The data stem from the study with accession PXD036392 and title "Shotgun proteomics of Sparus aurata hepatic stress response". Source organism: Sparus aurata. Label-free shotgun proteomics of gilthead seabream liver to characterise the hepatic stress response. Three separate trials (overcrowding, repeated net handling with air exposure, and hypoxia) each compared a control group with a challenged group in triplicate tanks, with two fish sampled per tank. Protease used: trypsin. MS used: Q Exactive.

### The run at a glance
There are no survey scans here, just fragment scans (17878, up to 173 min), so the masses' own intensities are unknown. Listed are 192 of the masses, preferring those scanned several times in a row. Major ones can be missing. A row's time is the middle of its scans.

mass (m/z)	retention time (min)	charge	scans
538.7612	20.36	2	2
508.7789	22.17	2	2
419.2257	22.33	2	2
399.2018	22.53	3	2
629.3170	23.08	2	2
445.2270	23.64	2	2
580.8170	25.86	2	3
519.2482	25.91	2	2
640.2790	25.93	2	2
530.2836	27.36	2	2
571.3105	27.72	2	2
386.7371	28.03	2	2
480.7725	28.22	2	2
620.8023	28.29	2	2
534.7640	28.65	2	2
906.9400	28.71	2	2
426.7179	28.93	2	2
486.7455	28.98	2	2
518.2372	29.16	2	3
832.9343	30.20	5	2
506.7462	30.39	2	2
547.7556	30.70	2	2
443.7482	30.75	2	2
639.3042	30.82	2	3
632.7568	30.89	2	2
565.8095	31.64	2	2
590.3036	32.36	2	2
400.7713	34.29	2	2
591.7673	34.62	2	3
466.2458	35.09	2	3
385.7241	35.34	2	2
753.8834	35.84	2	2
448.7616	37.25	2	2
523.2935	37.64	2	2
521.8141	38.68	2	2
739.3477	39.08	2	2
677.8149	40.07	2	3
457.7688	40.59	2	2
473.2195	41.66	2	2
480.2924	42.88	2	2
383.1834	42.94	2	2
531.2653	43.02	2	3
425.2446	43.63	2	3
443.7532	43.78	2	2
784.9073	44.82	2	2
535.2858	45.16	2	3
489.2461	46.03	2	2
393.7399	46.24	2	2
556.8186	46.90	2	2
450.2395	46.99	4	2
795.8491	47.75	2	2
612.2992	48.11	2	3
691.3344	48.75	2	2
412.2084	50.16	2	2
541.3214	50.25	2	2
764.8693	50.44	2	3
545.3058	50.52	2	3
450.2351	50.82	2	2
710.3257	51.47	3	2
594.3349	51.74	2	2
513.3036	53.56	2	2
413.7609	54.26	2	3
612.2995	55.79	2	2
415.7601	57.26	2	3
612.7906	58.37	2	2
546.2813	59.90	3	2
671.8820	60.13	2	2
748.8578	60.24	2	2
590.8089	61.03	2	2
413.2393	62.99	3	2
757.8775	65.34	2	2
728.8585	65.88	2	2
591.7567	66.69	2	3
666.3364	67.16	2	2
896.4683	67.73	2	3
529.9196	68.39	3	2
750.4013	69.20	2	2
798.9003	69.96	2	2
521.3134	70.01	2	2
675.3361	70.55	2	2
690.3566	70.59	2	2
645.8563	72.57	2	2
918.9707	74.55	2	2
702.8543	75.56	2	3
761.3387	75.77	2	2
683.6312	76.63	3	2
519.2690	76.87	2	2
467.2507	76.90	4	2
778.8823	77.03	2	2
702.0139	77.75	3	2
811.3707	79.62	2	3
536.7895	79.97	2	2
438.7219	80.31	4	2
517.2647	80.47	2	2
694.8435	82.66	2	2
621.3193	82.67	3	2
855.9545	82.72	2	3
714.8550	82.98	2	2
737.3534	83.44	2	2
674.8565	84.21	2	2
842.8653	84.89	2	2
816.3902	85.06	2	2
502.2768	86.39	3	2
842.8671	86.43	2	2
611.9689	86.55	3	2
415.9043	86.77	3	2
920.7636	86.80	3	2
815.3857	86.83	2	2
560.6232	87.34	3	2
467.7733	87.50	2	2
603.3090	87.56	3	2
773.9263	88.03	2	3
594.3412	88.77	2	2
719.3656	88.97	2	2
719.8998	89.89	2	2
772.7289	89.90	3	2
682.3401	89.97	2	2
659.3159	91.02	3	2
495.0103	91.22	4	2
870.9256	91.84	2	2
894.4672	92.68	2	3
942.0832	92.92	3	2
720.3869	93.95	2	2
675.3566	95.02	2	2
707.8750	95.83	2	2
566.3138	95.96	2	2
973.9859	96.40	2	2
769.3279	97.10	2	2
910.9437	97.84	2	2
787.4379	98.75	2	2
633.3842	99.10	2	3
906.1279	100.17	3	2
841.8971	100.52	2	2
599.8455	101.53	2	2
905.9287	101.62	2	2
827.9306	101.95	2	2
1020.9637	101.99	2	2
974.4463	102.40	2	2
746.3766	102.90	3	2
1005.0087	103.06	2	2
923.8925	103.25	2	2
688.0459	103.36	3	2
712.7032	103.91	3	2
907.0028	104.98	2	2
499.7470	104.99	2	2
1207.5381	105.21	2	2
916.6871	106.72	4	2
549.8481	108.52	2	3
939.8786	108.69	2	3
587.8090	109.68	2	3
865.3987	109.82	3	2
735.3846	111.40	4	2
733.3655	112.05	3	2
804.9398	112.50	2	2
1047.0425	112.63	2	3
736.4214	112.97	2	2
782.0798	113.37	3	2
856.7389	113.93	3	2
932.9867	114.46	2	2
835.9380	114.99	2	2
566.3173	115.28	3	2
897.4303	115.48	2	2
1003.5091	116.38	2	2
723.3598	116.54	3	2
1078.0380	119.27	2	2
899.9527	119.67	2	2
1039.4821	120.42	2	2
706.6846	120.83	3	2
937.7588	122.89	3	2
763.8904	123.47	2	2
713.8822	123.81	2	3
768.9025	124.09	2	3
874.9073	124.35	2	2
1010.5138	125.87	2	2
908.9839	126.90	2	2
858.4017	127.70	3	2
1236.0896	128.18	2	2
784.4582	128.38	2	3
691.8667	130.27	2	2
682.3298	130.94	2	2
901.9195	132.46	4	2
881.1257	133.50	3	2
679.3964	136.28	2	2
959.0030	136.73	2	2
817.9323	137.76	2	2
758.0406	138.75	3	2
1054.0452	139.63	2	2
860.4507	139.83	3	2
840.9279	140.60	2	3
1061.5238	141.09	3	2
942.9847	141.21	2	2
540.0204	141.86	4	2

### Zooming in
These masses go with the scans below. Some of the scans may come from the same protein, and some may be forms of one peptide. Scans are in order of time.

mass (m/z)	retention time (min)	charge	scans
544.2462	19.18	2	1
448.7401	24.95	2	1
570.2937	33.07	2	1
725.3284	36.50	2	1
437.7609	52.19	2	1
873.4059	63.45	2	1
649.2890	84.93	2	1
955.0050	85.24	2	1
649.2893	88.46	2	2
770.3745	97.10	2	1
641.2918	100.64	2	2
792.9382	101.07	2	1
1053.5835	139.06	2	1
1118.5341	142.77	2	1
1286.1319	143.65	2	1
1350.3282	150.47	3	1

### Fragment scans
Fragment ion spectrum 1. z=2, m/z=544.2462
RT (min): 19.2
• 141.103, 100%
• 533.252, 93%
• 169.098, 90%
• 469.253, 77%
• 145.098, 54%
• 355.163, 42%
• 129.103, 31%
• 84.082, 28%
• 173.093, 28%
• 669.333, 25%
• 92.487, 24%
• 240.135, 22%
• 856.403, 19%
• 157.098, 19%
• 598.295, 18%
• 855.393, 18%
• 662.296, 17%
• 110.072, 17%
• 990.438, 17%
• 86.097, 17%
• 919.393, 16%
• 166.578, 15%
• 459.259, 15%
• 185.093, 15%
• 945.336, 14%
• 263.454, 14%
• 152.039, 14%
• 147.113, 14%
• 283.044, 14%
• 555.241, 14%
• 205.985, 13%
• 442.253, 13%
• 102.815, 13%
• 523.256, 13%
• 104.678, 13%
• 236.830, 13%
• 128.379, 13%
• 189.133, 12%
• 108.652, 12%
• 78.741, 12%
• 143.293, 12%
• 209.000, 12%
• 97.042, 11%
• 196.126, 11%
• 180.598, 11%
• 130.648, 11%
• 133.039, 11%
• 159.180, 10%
Annotated peaks:
y5: 533.25
y6: 662.30
y9: 919.39
y10: 990.44
b2: 169.10
b3: 240.14
b4: 355.16
b6: 555.24
y5-CH4SO: 469.25
y6-CH4SO: 598.30
y7-CH4SO: 669.33
y9-CH4SO: 855.39
a2: 141.10
y9-CH4SO M+1: 856.40
Sequence: PAADAEPGM[+15.9949]GR
Estimated confidence: high
Runners-up: none found
Protein: Extended synaptotagmin 1 (ESYT1, A0A671VN36)

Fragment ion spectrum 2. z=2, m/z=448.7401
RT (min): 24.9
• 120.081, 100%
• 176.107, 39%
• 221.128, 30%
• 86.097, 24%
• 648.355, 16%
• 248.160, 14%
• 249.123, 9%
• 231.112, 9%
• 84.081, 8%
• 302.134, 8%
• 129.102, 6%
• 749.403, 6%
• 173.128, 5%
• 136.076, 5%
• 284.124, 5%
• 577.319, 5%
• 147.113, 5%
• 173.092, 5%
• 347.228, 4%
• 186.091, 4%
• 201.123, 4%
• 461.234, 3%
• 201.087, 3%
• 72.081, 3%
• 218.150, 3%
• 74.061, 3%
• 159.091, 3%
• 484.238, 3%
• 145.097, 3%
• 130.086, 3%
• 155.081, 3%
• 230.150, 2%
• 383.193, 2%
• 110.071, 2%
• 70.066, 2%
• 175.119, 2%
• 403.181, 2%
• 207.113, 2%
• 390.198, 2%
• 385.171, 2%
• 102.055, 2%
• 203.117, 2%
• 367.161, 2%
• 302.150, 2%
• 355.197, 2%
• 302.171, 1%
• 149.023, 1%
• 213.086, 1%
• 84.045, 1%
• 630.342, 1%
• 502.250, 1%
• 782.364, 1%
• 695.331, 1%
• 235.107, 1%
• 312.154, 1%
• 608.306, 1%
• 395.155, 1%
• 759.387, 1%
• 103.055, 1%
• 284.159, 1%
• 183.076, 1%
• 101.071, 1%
Annotated peaks:
y1: 147.11
y2: 248.16
y3: 347.23
y5: 577.32
y6: 648.36
y7: 749.40
b2: 249.12
y1-H2O: 129.10
y1-NH3: 130.09
y2-H2O: 230.15
y6-H2O: 630.34
b2-H2O: 231.11
b3-H2O: 302.15
a2: 221.13
internal-TA-CO: 145.10
internal-TA-H2O: 155.08
internal-TA: 173.09
internal-TV-CO: 173.13
internal-AE-H2O: 183.08
internal-AE: 201.09
internal-TV: 201.12
internal-TAE-H2O: 284.12
internal-TVT-H2O: 284.16
internal-TAE: 302.13
internal-TVT: 302.17
internal-TAET: 403.18
V immonium: 72.08
T immonium: 74.06
E-H2O immonium: 84.05
K-NH3 immonium: 84.08
E immonium: 102.06
F immonium: 120.08
Sequence: FTAETVTK
Estimated confidence: high
Runners-up: none found
Protein: 10 kDa heat shock protein, mitochondrial (HSPE1, A0A671YDF9)

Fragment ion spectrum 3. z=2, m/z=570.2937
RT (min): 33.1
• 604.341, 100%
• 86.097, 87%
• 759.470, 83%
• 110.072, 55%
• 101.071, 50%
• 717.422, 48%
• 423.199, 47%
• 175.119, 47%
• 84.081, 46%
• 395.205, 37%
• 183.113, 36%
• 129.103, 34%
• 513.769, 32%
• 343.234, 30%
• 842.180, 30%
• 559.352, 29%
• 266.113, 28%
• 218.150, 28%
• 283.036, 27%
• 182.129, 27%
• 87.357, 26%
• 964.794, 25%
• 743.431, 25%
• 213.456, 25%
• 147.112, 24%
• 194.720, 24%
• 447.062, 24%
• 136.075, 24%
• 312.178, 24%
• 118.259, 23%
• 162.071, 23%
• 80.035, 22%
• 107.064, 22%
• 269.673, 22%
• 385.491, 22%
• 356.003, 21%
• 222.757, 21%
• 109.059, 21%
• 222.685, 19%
Annotated peaks: none made
Sequence: no reliable match

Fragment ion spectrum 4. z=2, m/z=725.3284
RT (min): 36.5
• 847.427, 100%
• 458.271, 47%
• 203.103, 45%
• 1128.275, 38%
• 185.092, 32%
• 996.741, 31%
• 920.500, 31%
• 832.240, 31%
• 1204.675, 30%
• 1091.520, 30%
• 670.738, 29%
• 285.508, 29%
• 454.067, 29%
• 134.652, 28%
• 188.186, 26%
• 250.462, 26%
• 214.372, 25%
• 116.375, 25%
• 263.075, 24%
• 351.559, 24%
Annotated peaks:
y4: 458.27
y7: 847.43
a2: 203.10
Sequence: TEENEPYEPSVR
Estimated confidence: low
Runners-up: none found
Protein: Alpha-2-macroglobulin-like (LOC115569121, A0A671ULM8), if the peptide is right

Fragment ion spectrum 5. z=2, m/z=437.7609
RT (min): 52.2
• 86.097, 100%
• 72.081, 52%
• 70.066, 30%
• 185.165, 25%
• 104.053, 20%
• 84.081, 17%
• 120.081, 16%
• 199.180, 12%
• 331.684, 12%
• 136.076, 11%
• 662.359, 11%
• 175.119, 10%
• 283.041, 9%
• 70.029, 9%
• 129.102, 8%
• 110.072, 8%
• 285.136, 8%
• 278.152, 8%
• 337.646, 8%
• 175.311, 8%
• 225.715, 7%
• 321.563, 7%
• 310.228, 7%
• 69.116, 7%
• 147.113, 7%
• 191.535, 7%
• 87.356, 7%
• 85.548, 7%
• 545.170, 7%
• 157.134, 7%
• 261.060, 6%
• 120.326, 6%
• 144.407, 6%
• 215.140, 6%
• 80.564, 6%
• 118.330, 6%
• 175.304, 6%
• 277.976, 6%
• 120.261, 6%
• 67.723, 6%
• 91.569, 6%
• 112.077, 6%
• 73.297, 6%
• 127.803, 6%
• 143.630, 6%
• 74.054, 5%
Annotated peaks: none made
Sequence: unassigned

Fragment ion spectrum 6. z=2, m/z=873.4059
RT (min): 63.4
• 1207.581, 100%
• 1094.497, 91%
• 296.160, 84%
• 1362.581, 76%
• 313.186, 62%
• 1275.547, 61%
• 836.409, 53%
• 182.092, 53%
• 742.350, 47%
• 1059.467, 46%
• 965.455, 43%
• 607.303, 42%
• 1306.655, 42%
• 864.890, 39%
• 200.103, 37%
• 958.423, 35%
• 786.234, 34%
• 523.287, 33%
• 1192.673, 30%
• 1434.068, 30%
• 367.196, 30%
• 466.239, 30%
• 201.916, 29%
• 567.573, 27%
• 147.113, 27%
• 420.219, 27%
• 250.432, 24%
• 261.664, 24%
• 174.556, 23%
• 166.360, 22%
Annotated peaks:
y3: 466.24
y5: 742.35
y7: 958.42
y8: 1059.47
y10: 1275.55
y11: 1362.58
b2: 200.10
b3: 313.19
b2-H2O: 182.09
b3-NH3: 296.16
b4-NH3: 367.20
precursor-NH3 2+: 864.89
Sequence: QALASTDTTDFEYQR
Estimated confidence: high
Runners-up: none found
Protein: Complement component C7 (c7b, A0A671WVD4)

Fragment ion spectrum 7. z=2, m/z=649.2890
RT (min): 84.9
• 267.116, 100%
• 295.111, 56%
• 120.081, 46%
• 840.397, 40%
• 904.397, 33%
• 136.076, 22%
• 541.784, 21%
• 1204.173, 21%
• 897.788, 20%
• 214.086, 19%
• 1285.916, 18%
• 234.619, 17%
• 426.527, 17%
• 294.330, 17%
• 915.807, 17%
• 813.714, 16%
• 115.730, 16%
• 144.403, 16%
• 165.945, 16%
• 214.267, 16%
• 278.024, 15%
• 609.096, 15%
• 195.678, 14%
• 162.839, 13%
Annotated peaks:
y7: 904.40
b2: 295.11
y7-CH4SO: 840.40
a2: 267.12
Y immonium: 136.08
Sequence: MYVPDSM[+15.9949]WPR
Estimated confidence: low
Runners-up: none found
Protein: L-glutamate gamma-semialdehyde dehydrogenase (ALDH4A1, A0A671VPN3), if the peptide is right

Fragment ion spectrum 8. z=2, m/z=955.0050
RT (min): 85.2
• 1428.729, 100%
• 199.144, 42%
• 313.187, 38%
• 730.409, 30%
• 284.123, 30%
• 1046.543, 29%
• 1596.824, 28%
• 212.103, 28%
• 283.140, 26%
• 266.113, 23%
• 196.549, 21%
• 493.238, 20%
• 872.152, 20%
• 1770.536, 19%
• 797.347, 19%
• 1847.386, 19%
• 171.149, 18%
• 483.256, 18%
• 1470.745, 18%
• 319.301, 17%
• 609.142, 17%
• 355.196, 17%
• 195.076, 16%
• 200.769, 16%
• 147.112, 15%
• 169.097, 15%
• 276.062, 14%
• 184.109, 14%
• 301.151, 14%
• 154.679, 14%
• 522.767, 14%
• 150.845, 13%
Annotated peaks:
y1: 147.11
y7: 730.41
y10: 1046.54
y14: 1428.73
y16: 1596.82
b2: 199.14
b3: 313.19
a2: 171.15
internal-PA: 169.10
internal-NP-CO: 184.11
internal-NP: 212.10
internal-NPA: 283.14
internal-PAD: 284.12
Sequence: VVNPAPADVTSQGLDALNK
Estimated confidence: fairly high
Runners-up: none found
Protein: Catechol-O-methyltransferase domain containing 1 (COMTD1, A0A671X132)

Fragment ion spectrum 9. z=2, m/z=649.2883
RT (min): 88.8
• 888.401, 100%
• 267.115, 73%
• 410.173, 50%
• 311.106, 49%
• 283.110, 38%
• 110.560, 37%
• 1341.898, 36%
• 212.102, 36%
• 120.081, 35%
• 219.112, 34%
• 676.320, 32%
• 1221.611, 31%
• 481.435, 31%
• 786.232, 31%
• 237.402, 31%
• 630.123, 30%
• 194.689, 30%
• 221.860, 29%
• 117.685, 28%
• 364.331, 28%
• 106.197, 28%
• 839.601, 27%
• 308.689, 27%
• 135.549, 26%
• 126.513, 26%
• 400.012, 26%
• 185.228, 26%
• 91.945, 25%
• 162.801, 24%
Annotated peaks:
y5: 676.32
y7: 888.40
b2: 311.11
b3: 410.17
a2: 283.11
Sequence: M[+15.9949]YVPDSMWPR
Estimated confidence: fairly high
Runners-up: none found
Protein: L-glutamate gamma-semialdehyde dehydrogenase (ALDH4A1, A0A671VPN3)

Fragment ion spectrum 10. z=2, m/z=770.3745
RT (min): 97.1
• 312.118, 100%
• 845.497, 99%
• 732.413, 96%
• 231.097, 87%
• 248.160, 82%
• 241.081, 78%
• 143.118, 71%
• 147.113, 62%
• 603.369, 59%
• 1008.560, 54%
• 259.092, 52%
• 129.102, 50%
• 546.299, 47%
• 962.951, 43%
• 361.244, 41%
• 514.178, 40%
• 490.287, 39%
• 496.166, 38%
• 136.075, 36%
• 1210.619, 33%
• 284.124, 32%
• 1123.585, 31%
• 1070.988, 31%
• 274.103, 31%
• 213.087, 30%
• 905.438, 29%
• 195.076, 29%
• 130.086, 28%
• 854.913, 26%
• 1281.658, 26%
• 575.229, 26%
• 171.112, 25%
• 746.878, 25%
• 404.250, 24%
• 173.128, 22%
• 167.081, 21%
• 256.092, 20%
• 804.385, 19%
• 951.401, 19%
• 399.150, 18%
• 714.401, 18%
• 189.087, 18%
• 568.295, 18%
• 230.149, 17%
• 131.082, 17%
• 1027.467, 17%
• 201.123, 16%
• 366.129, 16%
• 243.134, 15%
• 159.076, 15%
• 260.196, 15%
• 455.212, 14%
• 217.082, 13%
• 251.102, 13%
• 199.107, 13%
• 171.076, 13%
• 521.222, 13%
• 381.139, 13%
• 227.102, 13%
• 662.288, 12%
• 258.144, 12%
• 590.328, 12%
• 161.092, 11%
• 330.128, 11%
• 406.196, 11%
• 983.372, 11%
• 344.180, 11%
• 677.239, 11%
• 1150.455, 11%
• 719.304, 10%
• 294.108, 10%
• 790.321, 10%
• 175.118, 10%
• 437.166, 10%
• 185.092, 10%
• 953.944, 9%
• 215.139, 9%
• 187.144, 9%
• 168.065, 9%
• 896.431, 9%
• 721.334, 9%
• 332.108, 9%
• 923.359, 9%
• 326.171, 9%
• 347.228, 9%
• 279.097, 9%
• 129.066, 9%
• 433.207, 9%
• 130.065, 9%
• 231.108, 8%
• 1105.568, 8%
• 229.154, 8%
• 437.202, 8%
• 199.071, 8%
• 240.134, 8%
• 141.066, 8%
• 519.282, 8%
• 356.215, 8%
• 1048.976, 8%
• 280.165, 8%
Annotated peaks:
y1: 147.11
y2: 260.20
y3: 361.24
y4: 490.29
y5: 603.37
y6: 732.41
y7: 845.50
y8: 1008.56
y9: 1123.59
y10: 1210.62
y11: 1281.66
b2: 259.09
b3: 330.13
y1-H2O: 129.10
y1-NH3: 130.09
y6-H2O: 714.40
y9-H2O: 1105.57
b2-H2O: 241.08
b3-H2O: 312.12
b4-H2O: 399.15
b5-H2O: 514.18
b6-H2O: 677.24
b7-H2O: 790.32
a2: 231.10
internal-AS-CO: 131.08
internal-AS-H2O: 141.07
internal-AS: 159.08
internal-TI-CO: 187.14
internal-TI: 215.14
internal-LE: 243.13
internal-DY-CO: 251.10
internal-ASD-H2O: 256.09
internal-ASD: 274.10
internal-DY: 279.10
internal-LET-H2O: 326.17
internal-LET: 344.18
internal-LEL: 356.22
internal-SDY: 366.13
internal-YLE: 406.20
internal-ASDY: 437.17
internal-YLEL: 519.28
internal-DYLE: 521.22
Y immonium: 136.08
Sequence: EEASDYLELETIK
Estimated confidence: high
Runners-up: none found
Protein: Endoplasmin (HSP90B1, A0A671XH81)

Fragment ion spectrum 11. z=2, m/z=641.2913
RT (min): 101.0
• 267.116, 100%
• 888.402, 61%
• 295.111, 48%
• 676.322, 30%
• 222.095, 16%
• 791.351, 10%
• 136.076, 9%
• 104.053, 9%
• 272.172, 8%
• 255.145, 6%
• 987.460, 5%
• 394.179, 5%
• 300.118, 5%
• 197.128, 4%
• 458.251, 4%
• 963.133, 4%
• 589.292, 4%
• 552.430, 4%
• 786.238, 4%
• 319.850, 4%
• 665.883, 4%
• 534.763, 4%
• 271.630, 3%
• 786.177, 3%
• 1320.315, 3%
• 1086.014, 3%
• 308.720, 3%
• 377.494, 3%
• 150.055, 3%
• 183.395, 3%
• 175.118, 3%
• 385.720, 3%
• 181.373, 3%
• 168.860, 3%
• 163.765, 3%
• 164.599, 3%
Compared with scan 9, the neutral mass is about 15.99 Da lighter. Shared peaks include scan 9's y5 and y7. Shifted by that mass: scan 9's b2 to 295.11, b3 to 394.18.
Annotated peaks:
y1: 175.12
y2: 272.17
y3: 458.25
y4: 589.29
y5: 676.32
y6: 791.35
y7: 888.40
b2: 295.11
b3: 394.18
y2-NH3: 255.15
a2: 267.12
internal-VP: 197.13
internal-PDS: 300.12
M immonium: 104.05
Y immonium: 136.08
Sequence: MYVPDSMWPR
Estimated confidence: high
Runners-up: none found
Protein: L-glutamate gamma-semialdehyde dehydrogenase (ALDH4A1, A0A671VPN3)

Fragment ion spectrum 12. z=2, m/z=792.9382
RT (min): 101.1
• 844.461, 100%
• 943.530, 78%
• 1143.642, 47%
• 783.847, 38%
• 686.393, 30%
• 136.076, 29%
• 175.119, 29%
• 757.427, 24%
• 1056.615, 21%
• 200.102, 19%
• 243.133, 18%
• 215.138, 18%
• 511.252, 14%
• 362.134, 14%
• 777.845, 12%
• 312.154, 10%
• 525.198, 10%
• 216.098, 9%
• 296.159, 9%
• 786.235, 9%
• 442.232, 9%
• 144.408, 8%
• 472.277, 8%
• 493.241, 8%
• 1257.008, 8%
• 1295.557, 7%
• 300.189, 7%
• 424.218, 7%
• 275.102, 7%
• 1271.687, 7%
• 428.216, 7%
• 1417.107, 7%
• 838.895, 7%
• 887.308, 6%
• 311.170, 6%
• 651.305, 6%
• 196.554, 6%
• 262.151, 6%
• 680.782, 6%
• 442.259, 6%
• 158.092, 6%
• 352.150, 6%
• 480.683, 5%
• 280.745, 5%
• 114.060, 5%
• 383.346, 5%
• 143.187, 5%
Annotated peaks:
y1: 175.12
y7: 686.39
y8: 757.43
y9: 844.46
y10: 943.53
y11: 1056.62
y12: 1143.64
b2: 243.13
b4: 442.23
y1-NH3: 158.09
b3-H2O: 296.16
b4-H2O: 424.22
b5-H2O: 511.25
a2: 215.14
internal-AQ: 200.10
internal-QS: 216.10
internal-SLV: 300.19
Sequence: ELAQSLVSAGNGLGIR
Estimated confidence: high
Runners-up: none found
Protein: Thymidine phosphorylase (TYMP, A0A671W724)

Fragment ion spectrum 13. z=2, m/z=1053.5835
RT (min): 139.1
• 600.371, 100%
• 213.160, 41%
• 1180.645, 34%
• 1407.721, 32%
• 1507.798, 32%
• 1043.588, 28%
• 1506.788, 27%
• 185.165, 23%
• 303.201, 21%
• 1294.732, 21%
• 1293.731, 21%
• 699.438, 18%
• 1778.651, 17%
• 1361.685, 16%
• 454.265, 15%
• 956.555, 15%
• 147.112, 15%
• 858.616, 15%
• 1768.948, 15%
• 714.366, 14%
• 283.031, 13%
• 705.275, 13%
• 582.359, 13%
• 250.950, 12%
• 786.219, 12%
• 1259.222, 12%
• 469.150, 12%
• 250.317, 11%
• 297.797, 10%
Annotated peaks:
y1: 147.11
y3: 303.20
y6: 600.37
y7: 699.44
y9: 956.56
y10: 1043.59
y11: 1180.65
y12: 1293.73
b2: 213.16
b7: 714.37
b13: 1407.72
b14: 1506.79
y6-H2O: 582.36
a2: 185.17
internal-PSLGV: 454.27
y12 M+1: 1294.73
b14 M+1: 1507.80
Sequence: VLVSAEDVLHSWAVPSLGVK
Estimated confidence: high
Runners-up: none found
Protein: Cytochrome c oxidase subunit 2 (CO2, A0A2D1CGF3)

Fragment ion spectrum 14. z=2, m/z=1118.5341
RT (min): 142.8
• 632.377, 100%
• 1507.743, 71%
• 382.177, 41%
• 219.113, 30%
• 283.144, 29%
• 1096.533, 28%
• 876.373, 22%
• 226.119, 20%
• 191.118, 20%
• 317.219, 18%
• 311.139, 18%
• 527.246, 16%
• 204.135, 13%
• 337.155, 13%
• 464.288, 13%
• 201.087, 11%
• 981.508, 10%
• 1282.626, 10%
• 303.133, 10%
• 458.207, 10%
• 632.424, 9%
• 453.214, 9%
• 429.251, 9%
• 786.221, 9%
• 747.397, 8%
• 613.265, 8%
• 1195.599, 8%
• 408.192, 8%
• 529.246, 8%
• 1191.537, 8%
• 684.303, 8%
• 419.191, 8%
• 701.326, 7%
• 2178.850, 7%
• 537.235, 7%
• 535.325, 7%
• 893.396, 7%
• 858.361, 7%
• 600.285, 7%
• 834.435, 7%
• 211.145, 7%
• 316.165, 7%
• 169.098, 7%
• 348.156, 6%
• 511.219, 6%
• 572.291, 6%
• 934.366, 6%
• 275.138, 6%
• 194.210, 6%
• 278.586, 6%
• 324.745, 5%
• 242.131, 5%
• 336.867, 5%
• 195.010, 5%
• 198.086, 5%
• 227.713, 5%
Annotated peaks:
y2: 204.14
y3: 317.22
y4: 464.29
y5: 535.33
y6: 632.38
y7: 747.40
y8: 834.44
y9: 981.51
y10: 1096.53
y11: 1195.60
y12: 1282.63
y14: 1507.74
b2: 219.11
b3: 382.18
b4: 529.25
b5: 600.29
a2: 191.12
a5: 572.29
internal-PA: 169.10
internal-AE: 201.09
internal-PQ: 226.12
internal-FY-CO: 283.14
internal-FY: 311.14
internal-PAF: 316.17
internal-FAE: 348.16
internal-PAFL: 429.25
internal-FYF: 458.21
internal-YFAE: 511.22
internal-PQSVD: 527.25
Sequence: AFYFAEPQSVDFSDPAFLGK
Estimated confidence: high
Runners-up: none found
Protein: Serpin peptidase inhibitor, clade D (heparin cofactor), member 1 (SERPIND1, A0A671Y9G7)

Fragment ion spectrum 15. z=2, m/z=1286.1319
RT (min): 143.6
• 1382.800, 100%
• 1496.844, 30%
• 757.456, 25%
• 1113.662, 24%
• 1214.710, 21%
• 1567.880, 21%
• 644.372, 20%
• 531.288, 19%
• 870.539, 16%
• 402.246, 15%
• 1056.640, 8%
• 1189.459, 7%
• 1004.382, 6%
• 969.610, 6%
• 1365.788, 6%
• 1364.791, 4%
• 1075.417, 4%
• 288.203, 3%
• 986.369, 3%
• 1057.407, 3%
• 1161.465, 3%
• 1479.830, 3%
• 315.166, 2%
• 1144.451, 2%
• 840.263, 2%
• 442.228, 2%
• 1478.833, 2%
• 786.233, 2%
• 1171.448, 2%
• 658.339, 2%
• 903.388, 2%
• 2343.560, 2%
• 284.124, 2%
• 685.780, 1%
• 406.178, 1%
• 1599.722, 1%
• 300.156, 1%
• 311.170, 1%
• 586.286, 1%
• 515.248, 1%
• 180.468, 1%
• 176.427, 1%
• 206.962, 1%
Annotated peaks: none made
Sequence: unknown

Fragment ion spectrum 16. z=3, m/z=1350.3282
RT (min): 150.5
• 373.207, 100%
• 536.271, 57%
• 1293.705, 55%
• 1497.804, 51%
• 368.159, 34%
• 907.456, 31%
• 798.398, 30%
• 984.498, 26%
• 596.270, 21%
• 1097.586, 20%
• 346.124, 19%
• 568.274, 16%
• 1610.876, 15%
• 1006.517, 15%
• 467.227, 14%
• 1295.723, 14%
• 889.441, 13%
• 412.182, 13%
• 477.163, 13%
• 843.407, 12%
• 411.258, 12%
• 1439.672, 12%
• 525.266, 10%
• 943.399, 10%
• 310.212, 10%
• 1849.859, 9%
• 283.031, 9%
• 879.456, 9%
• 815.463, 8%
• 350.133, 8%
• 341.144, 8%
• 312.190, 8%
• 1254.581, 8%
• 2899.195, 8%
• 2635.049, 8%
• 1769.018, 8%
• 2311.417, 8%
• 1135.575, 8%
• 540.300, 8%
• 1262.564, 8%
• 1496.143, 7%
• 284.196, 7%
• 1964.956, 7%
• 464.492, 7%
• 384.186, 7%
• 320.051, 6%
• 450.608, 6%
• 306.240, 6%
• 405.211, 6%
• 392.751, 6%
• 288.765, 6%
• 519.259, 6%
Annotated peaks:
y3: 373.21
y4: 536.27
y6: 798.40
y8: 984.50
y9: 1097.59
y11: 1293.71
y13: 1497.80
y14: 1610.88
b3: 368.16
b4: 467.23
b5: 596.27
b8: 907.46
b9: 1006.52
b10: 1135.58
b17: 1849.86
y7-H2O: 879.46
b8-H2O: 889.44
a5: 568.27
internal-PVL: 310.21
internal-PTI: 312.19
internal-DPQ: 341.14
internal-SEE: 346.12
internal-PTIV: 411.26
internal-PQDA: 412.18
internal-MSEE: 477.16
internal-VYVY: 525.27
internal-PTIVE: 540.30
Sequence: GYFVEPTIVETSDPQDAIMSEEIFGPVLSVYVYPEK
Estimated confidence: fairly high
Runners-up: none found
Protein: L-glutamate gamma-semialdehyde dehydrogenase (ALDH4A1, A0A671VPN3)

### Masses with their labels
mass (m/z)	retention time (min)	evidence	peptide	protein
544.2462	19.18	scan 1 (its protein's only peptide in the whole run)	PAADAEPGM[+15.9949]GR	ESYT1 (rests on one peptide)
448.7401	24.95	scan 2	FTAETVTK	HSPE1
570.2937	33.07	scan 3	no label	-
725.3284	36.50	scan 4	TEENEPYEPSVR (uncertain)	Alpha-2-macroglobulin-like (A0A671ULM8), if the peptide is right
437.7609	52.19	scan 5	no label	-
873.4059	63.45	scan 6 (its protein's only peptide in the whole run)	QALASTDTTDFEYQR	c7b (rests on one peptide)
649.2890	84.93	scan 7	MYVPDSM[+15.9949]WPR (uncertain)	ALDH4A1, if the peptide is right
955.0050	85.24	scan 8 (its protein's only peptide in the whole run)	VVNPAPADVTSQGLDALNK	COMTD1 (rests on one peptide)
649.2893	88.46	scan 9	M[+15.9949]YVPDSMWPR	ALDH4A1
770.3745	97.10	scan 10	EEASDYLELETIK	HSP90B1
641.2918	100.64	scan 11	MYVPDSMWPR	ALDH4A1
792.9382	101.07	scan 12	ELAQSLVSAGNGLGIR	TYMP
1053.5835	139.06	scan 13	VLVSAEDVLHSWAVPSLGVK	CO2
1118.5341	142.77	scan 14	AFYFAEPQSVDFSDPAFLGK	SERPIND1
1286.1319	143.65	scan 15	no label	-
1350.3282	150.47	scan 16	GYFVEPTIVETSDPQDAIMSEEIFGPVLSVYVYPEK	ALDH4A1

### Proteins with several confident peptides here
- Scans 9, 11 and 16: 2 peptides of L-glutamate gamma-semialdehyde dehydrogenase (ALDH4A1, A0A671VPN3). These scans cover residues 135-144 and 207-242 of its 344 residues. Scan 7 may belong here too.